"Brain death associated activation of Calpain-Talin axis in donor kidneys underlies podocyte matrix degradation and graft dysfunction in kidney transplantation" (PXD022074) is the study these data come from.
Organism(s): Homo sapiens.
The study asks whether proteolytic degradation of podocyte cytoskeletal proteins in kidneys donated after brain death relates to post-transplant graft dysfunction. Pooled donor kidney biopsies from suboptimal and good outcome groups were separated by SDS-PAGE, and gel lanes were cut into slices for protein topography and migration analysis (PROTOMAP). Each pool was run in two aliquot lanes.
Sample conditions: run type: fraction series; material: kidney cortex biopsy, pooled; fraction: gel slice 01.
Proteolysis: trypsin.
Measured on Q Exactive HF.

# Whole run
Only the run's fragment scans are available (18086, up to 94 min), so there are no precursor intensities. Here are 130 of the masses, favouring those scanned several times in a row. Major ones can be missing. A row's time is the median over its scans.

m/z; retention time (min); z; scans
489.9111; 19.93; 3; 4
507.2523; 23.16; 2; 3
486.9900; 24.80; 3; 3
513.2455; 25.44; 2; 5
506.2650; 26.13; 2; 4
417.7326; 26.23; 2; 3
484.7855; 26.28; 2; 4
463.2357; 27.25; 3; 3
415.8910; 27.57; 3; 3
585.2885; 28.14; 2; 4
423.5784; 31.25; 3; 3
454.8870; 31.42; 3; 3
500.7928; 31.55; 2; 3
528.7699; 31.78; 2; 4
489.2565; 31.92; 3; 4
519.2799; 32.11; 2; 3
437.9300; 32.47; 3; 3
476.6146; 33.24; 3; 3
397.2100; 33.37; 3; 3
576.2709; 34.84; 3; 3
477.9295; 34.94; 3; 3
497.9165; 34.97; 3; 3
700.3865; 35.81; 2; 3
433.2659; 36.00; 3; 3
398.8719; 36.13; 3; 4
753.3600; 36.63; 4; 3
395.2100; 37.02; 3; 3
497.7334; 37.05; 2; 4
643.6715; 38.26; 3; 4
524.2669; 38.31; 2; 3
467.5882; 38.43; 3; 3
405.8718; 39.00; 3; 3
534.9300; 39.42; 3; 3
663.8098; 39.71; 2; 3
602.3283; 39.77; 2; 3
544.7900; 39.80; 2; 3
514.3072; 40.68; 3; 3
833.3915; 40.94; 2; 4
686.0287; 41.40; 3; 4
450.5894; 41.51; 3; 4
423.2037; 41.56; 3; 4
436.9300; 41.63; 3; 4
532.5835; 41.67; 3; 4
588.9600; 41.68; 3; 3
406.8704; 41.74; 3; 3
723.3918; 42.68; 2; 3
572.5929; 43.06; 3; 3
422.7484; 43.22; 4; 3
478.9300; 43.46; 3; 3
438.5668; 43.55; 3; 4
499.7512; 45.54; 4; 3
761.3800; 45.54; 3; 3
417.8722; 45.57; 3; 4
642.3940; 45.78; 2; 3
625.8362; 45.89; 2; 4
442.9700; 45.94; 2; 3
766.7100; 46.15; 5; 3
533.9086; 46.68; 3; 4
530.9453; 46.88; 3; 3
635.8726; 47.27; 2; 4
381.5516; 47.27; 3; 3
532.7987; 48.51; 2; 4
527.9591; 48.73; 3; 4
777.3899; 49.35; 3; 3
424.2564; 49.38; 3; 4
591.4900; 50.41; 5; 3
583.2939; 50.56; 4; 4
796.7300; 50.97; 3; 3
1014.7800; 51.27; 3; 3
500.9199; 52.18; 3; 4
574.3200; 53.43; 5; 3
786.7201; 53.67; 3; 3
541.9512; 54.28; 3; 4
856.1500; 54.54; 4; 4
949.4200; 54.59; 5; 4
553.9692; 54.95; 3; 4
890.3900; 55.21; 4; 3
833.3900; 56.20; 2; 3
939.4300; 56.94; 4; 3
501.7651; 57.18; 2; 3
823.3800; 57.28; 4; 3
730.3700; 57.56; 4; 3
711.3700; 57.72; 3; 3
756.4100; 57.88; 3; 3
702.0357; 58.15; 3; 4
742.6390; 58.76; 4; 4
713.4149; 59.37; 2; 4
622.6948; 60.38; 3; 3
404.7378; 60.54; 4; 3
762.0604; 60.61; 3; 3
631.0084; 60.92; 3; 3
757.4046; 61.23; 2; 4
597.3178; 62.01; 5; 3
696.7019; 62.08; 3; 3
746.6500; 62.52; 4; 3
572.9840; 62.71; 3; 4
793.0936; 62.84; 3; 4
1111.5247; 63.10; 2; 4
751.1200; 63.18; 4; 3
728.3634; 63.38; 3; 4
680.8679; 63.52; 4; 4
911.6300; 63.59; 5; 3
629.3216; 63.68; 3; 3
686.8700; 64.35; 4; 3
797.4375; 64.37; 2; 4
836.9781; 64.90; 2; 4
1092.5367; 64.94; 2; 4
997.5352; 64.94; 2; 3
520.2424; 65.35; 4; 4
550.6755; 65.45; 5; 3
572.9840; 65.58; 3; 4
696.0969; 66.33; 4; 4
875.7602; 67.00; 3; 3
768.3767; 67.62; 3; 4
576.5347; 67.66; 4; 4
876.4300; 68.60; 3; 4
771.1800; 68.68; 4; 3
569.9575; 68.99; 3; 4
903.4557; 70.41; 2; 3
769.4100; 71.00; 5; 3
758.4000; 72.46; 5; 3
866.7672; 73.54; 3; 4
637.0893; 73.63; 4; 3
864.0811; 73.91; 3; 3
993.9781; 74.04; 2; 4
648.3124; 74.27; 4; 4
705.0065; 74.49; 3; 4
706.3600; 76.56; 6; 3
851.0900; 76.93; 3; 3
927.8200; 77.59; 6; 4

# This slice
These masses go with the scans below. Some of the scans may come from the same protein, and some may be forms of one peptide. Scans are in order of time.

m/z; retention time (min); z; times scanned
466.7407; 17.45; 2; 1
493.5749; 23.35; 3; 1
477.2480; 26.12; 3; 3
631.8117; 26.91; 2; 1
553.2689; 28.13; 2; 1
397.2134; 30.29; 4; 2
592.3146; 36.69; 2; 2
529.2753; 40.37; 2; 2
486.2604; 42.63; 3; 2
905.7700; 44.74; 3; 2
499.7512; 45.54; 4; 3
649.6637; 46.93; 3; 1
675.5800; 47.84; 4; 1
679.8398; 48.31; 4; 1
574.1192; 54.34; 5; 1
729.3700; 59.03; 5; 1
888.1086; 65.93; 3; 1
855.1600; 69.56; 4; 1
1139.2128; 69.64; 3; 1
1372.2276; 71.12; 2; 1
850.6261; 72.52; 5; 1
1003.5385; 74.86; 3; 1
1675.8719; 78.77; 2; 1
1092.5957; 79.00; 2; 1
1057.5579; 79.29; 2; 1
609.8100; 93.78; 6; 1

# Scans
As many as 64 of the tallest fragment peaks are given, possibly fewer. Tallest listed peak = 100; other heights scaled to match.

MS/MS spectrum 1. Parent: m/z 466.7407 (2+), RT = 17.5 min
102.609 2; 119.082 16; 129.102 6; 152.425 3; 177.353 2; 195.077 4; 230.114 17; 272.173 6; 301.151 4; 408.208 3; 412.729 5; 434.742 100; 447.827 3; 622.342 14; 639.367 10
Putative IDs: {"TQAGM(+15.99)RPR": "probable, 90%"}
Annotated peaks: 434.742 -> precursor-CH4SO++, 230.114 -> b2, 639.367 -> y6-CH4SO, 272.173 -> y2, 301.151 -> b3

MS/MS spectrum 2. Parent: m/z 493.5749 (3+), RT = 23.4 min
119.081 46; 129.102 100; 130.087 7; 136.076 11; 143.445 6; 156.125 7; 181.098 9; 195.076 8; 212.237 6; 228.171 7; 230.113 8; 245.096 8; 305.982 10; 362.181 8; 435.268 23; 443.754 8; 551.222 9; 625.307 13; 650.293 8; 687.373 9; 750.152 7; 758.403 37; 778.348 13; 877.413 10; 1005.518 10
Putative IDs: {"TQPM(+15.99)KVQVEC(+57.02)SR": "secure, 99%"}
Annotated peaks: 625.307 -> y10++, 778.348 -> y6, 877.413 -> y7, 1005.518 -> y8, 551.222 -> y4, 650.293 -> y5, 230.113 -> b2

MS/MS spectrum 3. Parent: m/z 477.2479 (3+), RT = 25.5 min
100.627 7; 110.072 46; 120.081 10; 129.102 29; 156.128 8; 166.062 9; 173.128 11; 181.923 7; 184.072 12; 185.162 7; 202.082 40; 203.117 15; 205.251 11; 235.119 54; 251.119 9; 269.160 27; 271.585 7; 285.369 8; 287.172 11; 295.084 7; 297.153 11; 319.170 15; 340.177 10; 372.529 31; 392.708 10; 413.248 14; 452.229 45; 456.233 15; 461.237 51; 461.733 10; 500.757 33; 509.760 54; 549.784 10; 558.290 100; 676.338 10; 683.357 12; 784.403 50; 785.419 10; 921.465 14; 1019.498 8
Putative IDs: {"GGSLPPHTQVHGSR": "secure, 99%"}
Annotated peaks: 558.290 -> y10++, 235.119 -> int(PH), 509.760 -> y9++, 461.237 -> y8++, 784.403 -> y7, 110.072 -> H immonium, 452.229 -> y8-H2O++, 202.082 -> b3, 500.757 -> y9-H2O++, 456.233 -> y4, 319.170 -> y3, 921.465 -> y8, 683.357 -> y6, 184.072 -> b3-H2O, 297.153 -> b4-H2O, 392.708 -> y7++, 549.784 -> y10-NH3++

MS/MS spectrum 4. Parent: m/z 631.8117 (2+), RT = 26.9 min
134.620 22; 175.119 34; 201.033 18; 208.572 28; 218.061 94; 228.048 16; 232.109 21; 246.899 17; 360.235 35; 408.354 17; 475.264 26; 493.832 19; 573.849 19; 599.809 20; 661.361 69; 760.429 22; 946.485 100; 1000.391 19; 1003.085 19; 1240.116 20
Putative IDs: {"GC(+57.02)VGEVSVN(+0.98)GKR": "secure, 99%"}
Annotated peaks: 946.485 -> y9, 218.061 -> b2, 661.361 -> y6, 360.235 -> y3, 175.119 -> y1, 475.264 -> y4, 760.429 -> y7

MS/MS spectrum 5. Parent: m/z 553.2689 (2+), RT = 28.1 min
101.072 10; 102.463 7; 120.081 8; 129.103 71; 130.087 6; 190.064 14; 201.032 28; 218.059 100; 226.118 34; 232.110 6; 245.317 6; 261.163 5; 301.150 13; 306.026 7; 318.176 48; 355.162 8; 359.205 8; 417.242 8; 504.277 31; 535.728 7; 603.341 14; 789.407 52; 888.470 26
Against scan 4, the neutral mass is about 157.09 Da lighter. The peaks in common include that scan's b2. Shifted by that mass: scan 4's y4 to 318.176 (y3 here), y6 to 504.277 (y5 here), y7 to 603.341 (y6 here), y9 to 789.407 (y8 here).
Putative IDs: {"GC(+57.02)VGEVSVNGK": "secure, 99%"}
Annotated peaks: 218.059 -> b2, 129.103 -> y1-H2O, 789.407 -> y8, 318.176 -> y3, 504.277 -> y5, 888.470 -> y9, 190.064 -> a2, 603.341 -> y6, 301.150 -> y3-NH3, 417.242 -> y4, 130.087 -> y1-NH3

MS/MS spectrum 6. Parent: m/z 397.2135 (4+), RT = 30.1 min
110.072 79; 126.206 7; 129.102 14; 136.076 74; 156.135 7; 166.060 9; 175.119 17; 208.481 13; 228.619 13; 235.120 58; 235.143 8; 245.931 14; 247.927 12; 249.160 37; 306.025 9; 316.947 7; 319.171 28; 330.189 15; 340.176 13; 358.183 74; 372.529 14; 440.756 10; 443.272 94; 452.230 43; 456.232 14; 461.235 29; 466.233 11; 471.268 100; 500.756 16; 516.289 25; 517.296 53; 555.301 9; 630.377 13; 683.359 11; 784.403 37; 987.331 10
Against scan 3, this peptide measures about 156.10 Da heavier. Recurring here: that scan's y3, y4, y6, y7 and y8++. Shifted by that mass: that scan's b3 to 358.183 (b4 here).
Putative IDs: {"RGGSLPPHTQVHGSR": "secure, 99%"}
Annotated peaks: 471.268 -> b5, 443.272 -> a5, 110.072 -> H immonium, 358.183 -> b4, 235.120 -> int(PH), 452.230 -> y8-H2O++, 784.403 -> y7, 461.235 -> y8++, 319.171 -> y3, 175.119 -> y1, 500.756 -> y9-H2O++, 330.189 -> a4, 372.529 -> y10+++, 456.232 -> y4, 228.619 -> y4++, 340.176 -> y9+++, 683.359 -> y6, 555.301 -> y5

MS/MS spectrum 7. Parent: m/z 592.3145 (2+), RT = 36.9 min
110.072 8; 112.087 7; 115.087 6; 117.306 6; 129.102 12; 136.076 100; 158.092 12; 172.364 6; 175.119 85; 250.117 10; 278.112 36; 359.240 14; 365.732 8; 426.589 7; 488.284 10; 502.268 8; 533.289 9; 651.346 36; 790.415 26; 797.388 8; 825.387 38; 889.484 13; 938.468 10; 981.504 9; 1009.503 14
Putative IDs: {"YNVRYELAR": "secure, 99%"}
Annotated peaks: 136.076 -> Y immonium, 175.119 -> y1, 825.387 -> b6, 278.112 -> b2, 651.346 -> y5, 790.415 -> y6-NH3, 359.240 -> y3, 1009.503 -> b8, 889.484 -> y7-NH3, 158.092 -> y1-NH3, 488.284 -> y4, 250.117 -> a2, 938.468 -> b7, 533.289 -> b4, 797.388 -> a6, 502.268 -> y8-NH3++, 112.087 -> R-NH3 immonium

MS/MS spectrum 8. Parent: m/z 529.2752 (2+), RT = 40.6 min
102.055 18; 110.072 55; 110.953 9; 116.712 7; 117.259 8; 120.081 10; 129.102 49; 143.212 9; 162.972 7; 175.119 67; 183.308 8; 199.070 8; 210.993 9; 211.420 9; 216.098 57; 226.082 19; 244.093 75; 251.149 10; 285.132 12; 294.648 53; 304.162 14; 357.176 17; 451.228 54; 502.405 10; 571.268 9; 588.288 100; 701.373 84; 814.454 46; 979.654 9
Putative IDs: {"NELLHFER": "secure, 99%"}
Annotated peaks: 588.288 -> y4, 701.373 -> y5, 244.093 -> b2, 175.119 -> y1, 216.098 -> a2, 110.072 -> H immonium, 451.228 -> y3, 294.648 -> y4++, 814.454 -> y6, 226.082 -> b2-H2O, 102.055 -> E immonium, 357.176 -> b3, 304.162 -> y2, 285.132 -> int(HF), 251.149 -> int(LH), 120.081 -> F immonium, 571.268 -> y4-NH3

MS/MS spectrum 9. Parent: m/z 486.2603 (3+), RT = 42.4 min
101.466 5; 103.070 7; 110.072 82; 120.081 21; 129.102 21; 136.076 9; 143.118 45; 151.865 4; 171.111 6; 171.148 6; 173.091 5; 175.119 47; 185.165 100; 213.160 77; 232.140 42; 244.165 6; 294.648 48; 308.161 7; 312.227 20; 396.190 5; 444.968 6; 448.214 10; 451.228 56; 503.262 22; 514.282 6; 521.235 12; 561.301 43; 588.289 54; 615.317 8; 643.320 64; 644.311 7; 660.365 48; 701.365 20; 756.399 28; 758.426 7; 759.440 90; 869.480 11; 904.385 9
Against scan 8, the neutral mass is about 399.22 Da heavier. Recurring here: scan 8's y1, y3, y4, y4++ and y5. Moved by the same mass: scan 8's b2 to 643.320 (b6 here), b3 to 756.399 (b7 here).
Putative IDs: {"ATARNELLHFER": "secure, 99%"}
Annotated peaks: 110.072 -> H immonium, 643.320 -> b6, 451.228 -> y3, 588.289 -> y4, 294.648 -> y4++, 175.119 -> y1, 756.399 -> b7, 120.081 -> F immonium, 701.365 -> y5, 869.480 -> b8, 615.317 -> a6, 514.282 -> b5, 173.091 -> b2

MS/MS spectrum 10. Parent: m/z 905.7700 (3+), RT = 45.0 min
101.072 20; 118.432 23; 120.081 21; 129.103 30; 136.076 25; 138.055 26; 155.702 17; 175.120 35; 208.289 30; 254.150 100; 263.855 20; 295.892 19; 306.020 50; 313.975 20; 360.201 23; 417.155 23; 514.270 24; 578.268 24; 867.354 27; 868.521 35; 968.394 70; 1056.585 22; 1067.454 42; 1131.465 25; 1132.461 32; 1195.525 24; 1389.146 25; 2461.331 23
Putative IDs: {"GTLIIRDVKESDQGAYTC(+57.02)EAM(+15.99)NAR with an M+1 precursor": "probable, 90%"}
Annotated peaks: 254.150 -> b3-H2O, 968.394 -> y8, 1067.454 -> y9-CH4SO, 175.120 -> y1, 868.521 -> b8, 1132.461 -> y9 iso1, 867.354 -> y7, 1131.465 -> y9, 136.076 -> Y immonium, 1195.525 -> y11-CH4SO, 578.268 -> y5, 360.201 -> y3, 101.072 -> Q immonium

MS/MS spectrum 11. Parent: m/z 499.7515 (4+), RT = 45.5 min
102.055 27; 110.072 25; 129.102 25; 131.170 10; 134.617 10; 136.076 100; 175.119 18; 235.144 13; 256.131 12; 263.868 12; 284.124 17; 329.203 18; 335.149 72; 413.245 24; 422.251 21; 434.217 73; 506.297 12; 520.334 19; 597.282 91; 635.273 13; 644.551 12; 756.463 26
Putative IDs: {"LRLHHVSPADSGEYVC(+57.02)R": "secure, 99%"}
Annotated peaks: 136.076 -> Y immonium, 597.282 -> y4, 434.217 -> y3, 335.149 -> y2, 102.055 -> E immonium, 756.463 -> b6, 110.072 -> H immonium, 413.245 -> b7-H2O++, 422.251 -> b7++, 520.334 -> b4, 329.203 -> b5++, 175.119 -> y1, 284.124 -> int(PAD), 256.131 -> int(SPA), 506.297 -> b9++

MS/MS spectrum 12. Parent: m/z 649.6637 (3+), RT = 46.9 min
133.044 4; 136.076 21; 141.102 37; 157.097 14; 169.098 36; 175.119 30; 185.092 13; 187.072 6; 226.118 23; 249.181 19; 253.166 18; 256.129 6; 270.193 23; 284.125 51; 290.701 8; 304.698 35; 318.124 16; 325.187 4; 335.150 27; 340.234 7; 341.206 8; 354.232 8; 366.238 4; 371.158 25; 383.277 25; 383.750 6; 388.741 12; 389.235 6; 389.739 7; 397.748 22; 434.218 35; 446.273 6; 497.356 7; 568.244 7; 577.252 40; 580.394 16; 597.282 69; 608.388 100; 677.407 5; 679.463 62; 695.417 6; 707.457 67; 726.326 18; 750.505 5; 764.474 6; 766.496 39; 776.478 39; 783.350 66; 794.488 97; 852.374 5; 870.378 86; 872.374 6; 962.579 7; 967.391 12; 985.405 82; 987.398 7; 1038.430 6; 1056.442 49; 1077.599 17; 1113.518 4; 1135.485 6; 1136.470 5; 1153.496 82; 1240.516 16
Putative IDs: {"LRLPQVSPADSGEYVC(+57.02)R": "secure, 99%"}
Annotated peaks: 608.388 -> b5, 794.488 -> b7, 870.378 -> y7, 1153.496 -> y10, 985.405 -> y8, 597.282 -> y4, 707.457 -> b6, 783.350 -> y6, 679.463 -> a6, 284.125 -> int(PAD), 1056.442 -> y9, 577.252 -> y10++, 766.496 -> a7, 776.478 -> b7-H2O, 141.102 -> int(PA-CO), 169.098 -> int(PA), 304.698 -> b5++, 434.218 -> y3, 175.119 -> y1, 335.150 -> y2, 371.158 -> int(SPAD), 383.277 -> b3, 270.193 -> b2, 226.118 -> int(PQ), 397.748 -> b7++, 136.076 -> Y immonium, 726.326 -> y5, 253.166 -> b2-NH3, 1077.599 -> b10, 580.394 -> a5, 318.124 -> y2-NH3, 157.097 -> int(SP-CO), 185.092 -> int(SP), 967.391 -> y8-H2O, 388.741 -> b7-H2O++, 354.232 -> b6++, 962.579 -> b9, 568.244 -> y10-H2O++, 446.273 -> b8++, 187.072 -> int(AD), 256.129 -> int(SPA), 1135.485 -> y10-H2O, 1038.430 -> y9-H2O, 389.235 -> b7-NH3++, 852.374 -> y7-H2O, 1136.470 -> y10-NH3, 325.187 -> int(PQV), 133.044 -> C(cam) immonium

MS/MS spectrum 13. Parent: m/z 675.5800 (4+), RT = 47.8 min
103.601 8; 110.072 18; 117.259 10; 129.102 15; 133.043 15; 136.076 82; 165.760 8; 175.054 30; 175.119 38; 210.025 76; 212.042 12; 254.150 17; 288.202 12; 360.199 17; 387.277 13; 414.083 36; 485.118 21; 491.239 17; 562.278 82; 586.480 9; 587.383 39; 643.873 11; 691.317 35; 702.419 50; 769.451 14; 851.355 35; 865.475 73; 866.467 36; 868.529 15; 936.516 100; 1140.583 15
Putative IDs: {"GTLIIRDVKESDQGAYTC(+57.02)EAMNAR with an M+1 precursor": "probable, 85%"}
Annotated peaks: 562.278 -> y5, 136.076 -> Y immonium, 175.119 -> y1, 851.355 -> y7, 691.317 -> y6, 254.150 -> b3-H2O, 491.239 -> y4, 360.199 -> y3, 868.529 -> b8, 133.043 -> C(cam) immonium, 769.451 -> b7

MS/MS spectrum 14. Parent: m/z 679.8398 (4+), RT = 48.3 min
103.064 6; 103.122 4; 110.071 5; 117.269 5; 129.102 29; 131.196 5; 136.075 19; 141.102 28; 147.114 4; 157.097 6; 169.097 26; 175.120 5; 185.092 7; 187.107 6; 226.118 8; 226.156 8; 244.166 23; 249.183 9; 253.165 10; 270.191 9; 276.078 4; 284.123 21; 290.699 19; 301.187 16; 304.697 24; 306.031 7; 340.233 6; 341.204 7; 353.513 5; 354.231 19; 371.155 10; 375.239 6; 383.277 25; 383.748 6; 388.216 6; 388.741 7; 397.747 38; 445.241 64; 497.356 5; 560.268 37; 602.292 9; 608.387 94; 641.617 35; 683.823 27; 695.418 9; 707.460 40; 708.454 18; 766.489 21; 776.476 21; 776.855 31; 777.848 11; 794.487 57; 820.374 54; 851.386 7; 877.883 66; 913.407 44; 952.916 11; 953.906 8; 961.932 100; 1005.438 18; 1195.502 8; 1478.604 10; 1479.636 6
Relative to scan 12, this peptide measures about 769.36 Da heavier. Recurring here: scan 12's b2, b3, b5, b5++, b6, b6++, b7 and b7++. Moved by the same mass, divided by the ion's charge: that scan's y10++ to 961.932 (y18++ here).
Putative IDs: {"LRLPQVSPADSGEYVC(+57.02)RVEN(+0.98)GSGPK": "secure, 99%"}
Annotated peaks: 961.932 -> y18++, 608.387 -> b5, 877.883 -> y16++, 445.241 -> y5, 794.487 -> b7, 820.374 -> y15++, 913.407 -> y17++, 707.460 -> b6, 397.747 -> b7++, 560.268 -> y6, 641.617 -> y18+++, 776.855 -> y14++, 129.102 -> y1-H2O, 141.102 -> int(PA-CO), 683.823 -> y12++, 169.097 -> int(PA), 383.277 -> b3, 304.697 -> b5++, 244.166 -> y2, 776.476 -> b7-H2O, 766.489 -> a7, 284.123 -> int(PAD), 354.231 -> b6++, 136.075 -> Y immonium, 1005.438 -> y19++, 301.187 -> y3, 952.916 -> y18-H2O++, 371.155 -> int(SPAD), 253.165 -> b2-NH3, 602.292 -> y11++, 270.191 -> b2, 226.118 -> int(PQ), 226.156 -> y2-H2O, 388.741 -> b7-H2O++, 185.092 -> int(SP), 388.216 -> y4, 157.097 -> int(SP-CO), 187.107 -> int(VS), 147.114 -> y1

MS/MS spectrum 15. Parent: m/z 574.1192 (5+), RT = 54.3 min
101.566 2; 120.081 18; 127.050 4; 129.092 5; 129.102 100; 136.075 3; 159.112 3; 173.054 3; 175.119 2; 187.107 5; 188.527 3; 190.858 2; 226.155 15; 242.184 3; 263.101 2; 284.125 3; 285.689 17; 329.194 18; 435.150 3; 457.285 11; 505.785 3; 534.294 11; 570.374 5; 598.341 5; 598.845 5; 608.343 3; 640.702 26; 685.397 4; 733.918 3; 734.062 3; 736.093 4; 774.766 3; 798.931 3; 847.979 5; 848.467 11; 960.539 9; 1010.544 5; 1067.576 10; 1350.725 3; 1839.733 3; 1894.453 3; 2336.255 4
Putative IDs: no reliable match

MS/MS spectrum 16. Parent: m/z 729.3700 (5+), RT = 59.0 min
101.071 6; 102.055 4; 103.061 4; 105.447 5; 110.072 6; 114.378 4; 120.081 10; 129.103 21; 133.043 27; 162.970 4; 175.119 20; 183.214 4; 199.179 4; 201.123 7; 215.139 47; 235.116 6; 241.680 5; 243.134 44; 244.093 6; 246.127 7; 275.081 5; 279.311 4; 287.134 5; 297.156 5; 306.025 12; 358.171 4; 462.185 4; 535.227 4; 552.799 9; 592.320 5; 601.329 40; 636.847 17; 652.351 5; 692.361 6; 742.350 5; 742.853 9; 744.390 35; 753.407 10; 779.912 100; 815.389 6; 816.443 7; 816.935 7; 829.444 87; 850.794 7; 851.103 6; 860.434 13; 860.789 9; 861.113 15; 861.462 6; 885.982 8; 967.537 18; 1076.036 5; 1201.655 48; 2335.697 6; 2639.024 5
Putative IDs: {"IESSSASLAN(+0.98)GHTLDLNC(+57.02)LVASQAPHTITWYKR with an M+1 precursor": "uncertain, 45%", "IESSSASLANGHTLDLNC(+57.02)LVASQAPHTITWYKR with an M+2 precursor": "uncertain, 40%", "IESSSASLANGHTLDLN(+0.98)C(+57.02)LVASQAPHTITWYKR with an M+1 precursor": "outside chance, 10%"}
A deamidated peptide is hard to tell from a heavier isotope of the unmodified one.
Annotated peaks (best match): 779.912 -> y13++, 829.444 -> y14++, 1201.655 -> y9, 215.139 -> a2, 243.134 -> b2, 601.329 -> y9++, 744.390 -> y12++, 133.043 -> C(cam) immonium, 175.119 -> y1, 967.537 -> y7, 636.847 -> y10++, 753.407 -> y5, 552.799 -> y8++, 742.853 -> b15++, 885.982 -> y15++, 201.123 -> int(SL), 101.071 -> Q immonium, 692.361 -> y11-NH3++, 110.072 -> H immonium, 244.093 -> int(AN(+0.98)G), 275.081 -> int(NC(+57.02)), 592.320 -> y9-H2O++, 287.134 -> int(ASQ), 652.351 -> y4, 297.156 -> int(QAP), 358.171 -> int(ASQA), 102.055 -> E immonium

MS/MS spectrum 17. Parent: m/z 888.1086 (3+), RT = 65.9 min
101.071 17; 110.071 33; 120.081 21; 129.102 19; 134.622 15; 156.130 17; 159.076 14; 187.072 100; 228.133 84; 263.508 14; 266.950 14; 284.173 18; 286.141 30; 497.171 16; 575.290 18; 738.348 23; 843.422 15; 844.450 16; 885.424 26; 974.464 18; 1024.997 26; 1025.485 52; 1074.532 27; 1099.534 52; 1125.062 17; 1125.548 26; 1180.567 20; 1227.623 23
Putative IDs: {"GEVQTVTFDTEEVKTLFYGSFHK": "secure, 99%"}
Annotated peaks: 187.072 -> b2, 228.133 -> int(VQ), 110.071 -> H immonium, 286.141 -> b3, 1074.532 -> y18++, 1024.997 -> y17++, 885.424 -> y7, 738.348 -> y6, 120.081 -> F immonium, 1180.567 -> y20-NH3++, 129.102 -> y1-H2O, 284.173 -> y2, 575.290 -> y5, 974.464 -> y16++, 101.071 -> Q immonium, 1125.062 -> y19++, 843.422 -> y14++, 159.076 -> a2

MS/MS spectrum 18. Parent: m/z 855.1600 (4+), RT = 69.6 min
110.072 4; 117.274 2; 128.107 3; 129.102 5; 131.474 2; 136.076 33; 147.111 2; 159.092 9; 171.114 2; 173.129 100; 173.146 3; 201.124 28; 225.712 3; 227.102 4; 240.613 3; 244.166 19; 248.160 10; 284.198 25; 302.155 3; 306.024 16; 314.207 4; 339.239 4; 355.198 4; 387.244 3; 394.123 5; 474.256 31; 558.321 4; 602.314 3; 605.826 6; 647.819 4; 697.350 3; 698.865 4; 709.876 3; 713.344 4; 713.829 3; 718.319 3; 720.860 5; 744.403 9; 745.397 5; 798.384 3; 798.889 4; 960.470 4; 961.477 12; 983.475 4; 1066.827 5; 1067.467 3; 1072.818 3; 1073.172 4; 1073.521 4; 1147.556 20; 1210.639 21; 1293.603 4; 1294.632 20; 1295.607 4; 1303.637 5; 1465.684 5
Putative IDs: {"SLYDDVDTGEKNLPEDAIHTMIENLQPETK with an M+2 precursor": "uncertain, 55%", "SLYDDVDTGEKN(+0.98)LPEDAIHTMIENLQPETK with an M+1 precursor": "outside chance, 35%"}
A deamidated peptide is hard to tell from a heavier isotope of the unmodified one.
Annotated peaks (best match): 173.129 -> a2, 136.076 -> Y immonium, 474.256 -> y4, 201.124 -> b2, 248.160 -> y2, 1303.637 -> y11, 129.102 -> y1-H2O, 720.860 -> y12++, 394.123 -> int(YDD), 227.102 -> int(PE), 110.072 -> H immonium, 983.475 -> y17++, 602.314 -> y5, 147.111 -> y1

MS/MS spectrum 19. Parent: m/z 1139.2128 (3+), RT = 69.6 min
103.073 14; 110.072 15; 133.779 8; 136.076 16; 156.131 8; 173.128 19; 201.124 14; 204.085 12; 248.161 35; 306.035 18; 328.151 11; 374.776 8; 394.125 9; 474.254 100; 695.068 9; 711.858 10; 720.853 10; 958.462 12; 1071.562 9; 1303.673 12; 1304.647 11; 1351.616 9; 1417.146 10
Putative IDs: {"SLYDDVDTGEKNLPEDAIHTMIENLQPETK": "uncertain, 60%"}
Annotated peaks: 474.254 -> y4, 248.161 -> y2, 173.128 -> a2, 136.076 -> Y immonium, 110.072 -> H immonium, 201.124 -> b2, 1303.673 -> y11, 328.151 -> int(PET), 1304.647 -> y23++, 711.858 -> y12-H2O++, 720.853 -> y12++, 1071.562 -> y9, 394.125 -> int(YDD)

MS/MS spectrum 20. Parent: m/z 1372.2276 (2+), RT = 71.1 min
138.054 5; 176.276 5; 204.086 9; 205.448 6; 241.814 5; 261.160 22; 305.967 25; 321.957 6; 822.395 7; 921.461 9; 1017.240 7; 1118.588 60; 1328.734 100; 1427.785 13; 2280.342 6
Putative IDs: {"LFYAPAAGGPEELVPIPGNTNYAILR": "uncertain, 60%"}
Annotated peaks: 1328.734 -> y12, 1118.588 -> y10, 261.160 -> b2, 1427.785 -> y13

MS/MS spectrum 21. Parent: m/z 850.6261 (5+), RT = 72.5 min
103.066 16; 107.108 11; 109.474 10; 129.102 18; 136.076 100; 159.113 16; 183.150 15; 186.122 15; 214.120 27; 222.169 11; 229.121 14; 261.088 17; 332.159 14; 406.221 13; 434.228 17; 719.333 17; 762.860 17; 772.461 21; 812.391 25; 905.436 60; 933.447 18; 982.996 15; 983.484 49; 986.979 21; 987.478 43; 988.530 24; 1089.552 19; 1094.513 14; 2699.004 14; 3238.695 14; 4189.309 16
Putative IDs: {"METSTVLKDLKPETEYVVNVYSVVEDEYSEPLKGTEK": "probable, 90%"}
Annotated peaks: 136.076 -> Y immonium, 905.436 -> y16++, 987.478 -> b9-H2O, 214.120 -> int(VN), 812.391 -> y14++, 988.530 -> y9, 986.979 -> y17++, 772.461 -> y7, 1089.552 -> b19++, 933.447 -> b16++, 129.102 -> y1-H2O, 762.860 -> y13++, 261.088 -> b2, 434.228 -> y4, 982.996 -> b17++, 186.122 -> int(KG)

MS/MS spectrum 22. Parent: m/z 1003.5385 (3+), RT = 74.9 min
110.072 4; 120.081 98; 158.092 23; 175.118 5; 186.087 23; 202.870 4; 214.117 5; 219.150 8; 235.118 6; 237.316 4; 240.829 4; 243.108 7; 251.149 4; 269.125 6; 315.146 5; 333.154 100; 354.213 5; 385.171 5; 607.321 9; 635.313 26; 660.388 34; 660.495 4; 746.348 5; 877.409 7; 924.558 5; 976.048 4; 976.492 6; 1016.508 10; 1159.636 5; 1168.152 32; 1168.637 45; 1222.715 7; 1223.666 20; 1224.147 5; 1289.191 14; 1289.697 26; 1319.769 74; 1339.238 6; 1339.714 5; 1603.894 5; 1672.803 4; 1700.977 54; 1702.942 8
Putative IDs: {"NAFVNQPTADLHPNGLPPSYTIILLFR": "probable, 90%"}
Annotated peaks: 333.154 -> b3, 120.081 -> F immonium, 1319.769 -> y11, 1700.977 -> y15, 660.388 -> y11++, 635.313 -> int(PTADLH), 1289.697 -> y23++ iso1, 158.092 -> a2, 186.087 -> b2, 1223.666 -> y22-NH3++, 1289.191 -> y23++, 1222.715 -> y10, 243.108 -> int(NQ), 269.125 -> int(PNG), 235.118 -> int(HP), 315.146 -> b3-H2O, 385.171 -> int(PTAD), 1159.636 -> y21-NH3++, 214.117 -> int(VN), 175.118 -> y1, 251.149 -> int(LH), 1672.803 -> b16-NH3, 110.072 -> H immonium

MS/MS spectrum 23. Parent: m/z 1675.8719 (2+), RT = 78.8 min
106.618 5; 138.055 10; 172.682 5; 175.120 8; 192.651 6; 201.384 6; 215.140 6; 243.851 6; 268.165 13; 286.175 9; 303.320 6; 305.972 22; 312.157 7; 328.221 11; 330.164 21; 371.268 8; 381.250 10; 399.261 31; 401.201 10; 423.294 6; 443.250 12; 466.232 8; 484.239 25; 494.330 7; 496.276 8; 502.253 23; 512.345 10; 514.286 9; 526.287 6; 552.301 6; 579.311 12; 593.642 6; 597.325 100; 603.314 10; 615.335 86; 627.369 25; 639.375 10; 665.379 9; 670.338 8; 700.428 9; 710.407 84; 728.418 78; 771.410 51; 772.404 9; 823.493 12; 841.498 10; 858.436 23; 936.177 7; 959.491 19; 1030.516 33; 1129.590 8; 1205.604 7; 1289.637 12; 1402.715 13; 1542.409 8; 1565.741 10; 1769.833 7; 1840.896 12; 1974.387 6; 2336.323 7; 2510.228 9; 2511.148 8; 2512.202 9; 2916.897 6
Putative IDs: {"TDIATLLIPAITTADAGFYLC(+57.02)VATSPAGTAQAR": "secure, 99%"}
Annotated peaks: 597.325 -> b6-H2O, 615.335 -> b6, 710.407 -> b7-H2O, 728.418 -> b7, 771.410 -> y8, 1030.516 -> y11, 399.261 -> int(IATL), 484.239 -> b5-H2O, 858.436 -> y9, 502.253 -> b5, 330.164 -> b3, 959.491 -> y10, 1402.715 -> y14, 268.165 -> int(IAT-H2O), 823.493 -> b8-H2O, 1289.637 -> y13, 1840.896 -> y18, 328.221 -> int(TLL), 841.498 -> b8, 603.314 -> y6, 401.201 -> b4, 2510.228 -> y25, 286.175 -> int(IAT), 175.120 -> y1, 1129.590 -> y12, 1769.833 -> y17, 312.157 -> b3-H2O, 215.140 -> int(TL)

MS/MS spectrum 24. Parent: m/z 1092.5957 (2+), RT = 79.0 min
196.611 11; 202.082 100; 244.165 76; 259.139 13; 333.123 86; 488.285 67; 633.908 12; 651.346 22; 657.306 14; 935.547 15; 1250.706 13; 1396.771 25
Putative IDs: {"SNMIQTIFTTIGLLYPFPK": "probable, 90%"}
Annotated peaks: 202.082 -> b2, 333.123 -> b3, 244.165 -> y2, 488.285 -> y4, 1396.771 -> y12, 651.346 -> y5, 657.306 -> b6-H2O

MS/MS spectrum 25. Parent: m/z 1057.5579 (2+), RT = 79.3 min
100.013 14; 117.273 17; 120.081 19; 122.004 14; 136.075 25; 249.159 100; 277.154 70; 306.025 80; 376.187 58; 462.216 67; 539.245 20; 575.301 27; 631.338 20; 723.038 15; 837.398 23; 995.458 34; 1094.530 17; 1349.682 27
Putative IDs: {"YILDFIAALVSAFDIGEEK": "probable, 90%"}
Annotated peaks: 249.159 -> a2, 277.154 -> b2, 462.216 -> y4, 376.187 -> int(LDF), 995.458 -> y9, 1349.682 -> y13, 575.301 -> y5, 136.075 -> Y immonium, 837.398 -> y7, 120.081 -> F immonium, 1094.530 -> y10

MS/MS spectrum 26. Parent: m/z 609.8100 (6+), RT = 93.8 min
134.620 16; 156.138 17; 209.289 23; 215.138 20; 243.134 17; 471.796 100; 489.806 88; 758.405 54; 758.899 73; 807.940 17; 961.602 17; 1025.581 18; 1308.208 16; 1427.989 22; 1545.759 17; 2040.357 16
Putative IDs: {"IEPSSSHVAEGQTLDLNC(+57.02)VVPGQAHAQVTWHKR with an M+2 precursor": "uncertain, 55%"}
Annotated peaks: 758.405 -> y13++, 215.138 -> a2, 1025.581 -> y8, 243.134 -> b2, 807.940 -> y14++

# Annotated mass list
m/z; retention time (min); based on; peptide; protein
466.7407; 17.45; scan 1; TQAGM(+15.99)RPR; COL12A1
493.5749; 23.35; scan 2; TQPM(+15.99)KVQVEC(+57.02)SR; COL12A1
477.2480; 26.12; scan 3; GGSLPPHTQVHGSR; HSPG2
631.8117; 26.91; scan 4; GC(+57.02)VGEVSVN(+0.98)GKR; HSPG2
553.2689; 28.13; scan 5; GC(+57.02)VGEVSVNGK; HSPG2
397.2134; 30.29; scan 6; RGGSLPPHTQVHGSR; HSPG2
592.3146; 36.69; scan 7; YNVRYELAR; HSPG2
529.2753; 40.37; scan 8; NELLHFER; HSPG2
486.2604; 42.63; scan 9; ATARNELLHFER; HSPG2
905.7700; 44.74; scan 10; GTLIIRDVKESDQGAYTC(+57.02)EAM(+15.99)NAR with an M+1 precursor; HSPG2
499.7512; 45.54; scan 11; LRLHHVSPADSGEYVC(+57.02)R; HSPG2
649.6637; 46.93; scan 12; LRLPQVSPADSGEYVC(+57.02)R; HSPG2
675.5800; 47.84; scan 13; GTLIIRDVKESDQGAYTC(+57.02)EAMNAR with an M+1 precursor; HSPG2
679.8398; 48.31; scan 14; LRLPQVSPADSGEYVC(+57.02)RVEN(+0.98)GSGPK; HSPG2
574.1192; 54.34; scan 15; not assigned; -
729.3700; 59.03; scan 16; IESSSASLAN(+0.98)GHTLDLNC(+57.02)LVASQAPHTITWYKR with an M+1 precursor (uncertain); HSPG2
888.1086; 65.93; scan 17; GEVQTVTFDTEEVKTLFYGSFHK; COL12A1
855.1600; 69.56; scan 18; SLYDDVDTGEKNLPEDAIHTMIENLQPETK with an M+2 precursor (uncertain); COL12A1
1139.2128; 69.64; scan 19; SLYDDVDTGEKNLPEDAIHTMIENLQPETK (uncertain); COL12A1, if the peptide is right
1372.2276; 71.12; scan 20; LFYAPAAGGPEELVPIPGNTNYAILR (uncertain); COL12A1, if the peptide is right
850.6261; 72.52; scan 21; METSTVLKDLKPETEYVVNVYSVVEDEYSEPLKGTEK; COL12A1
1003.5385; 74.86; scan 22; NAFVNQPTADLHPNGLPPSYTIILLFR; COL12A1
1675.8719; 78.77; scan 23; TDIATLLIPAITTADAGFYLC(+57.02)VATSPAGTAQAR; HSPG2
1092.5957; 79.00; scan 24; SNMIQTIFTTIGLLYPFPK; TNC
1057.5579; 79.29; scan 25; YILDFIAALVSAFDIGEEK; COL12A1
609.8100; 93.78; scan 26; IEPSSSHVAEGQTLDLNC(+57.02)VVPGQAHAQVTWHKR with an M+2 precursor (uncertain); HSPG2, if the peptide is right

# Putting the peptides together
- Scans 1, 2, 17, 18, 21, 22 and 25: 7 peptides of Collagen alpha-1(XII) chain (COL12A1, Q99715). These scans cover residues 158-176, 422-433, 941-970, 1292-1299, 1435-1471, 2558-2584 and 2628-2650 of its 3063 residues. Scans 19 and 20 may belong here too.
- Scans 3, 4, 5, 6, 7, 8, 9, 10, 11, 12, 13, 14, 16 and 23: 13 peptides of Basement membrane-specific heparan sulfate proteoglycan core protein (HSPG2, P98160). These scans cover residues 462-485, 616-624, 2005-2037, 2087-2126, 2538-2570, 2778-2794, 3343-3354 and 4075-4086 of its 4391 residues. Scan 26 may belong here too.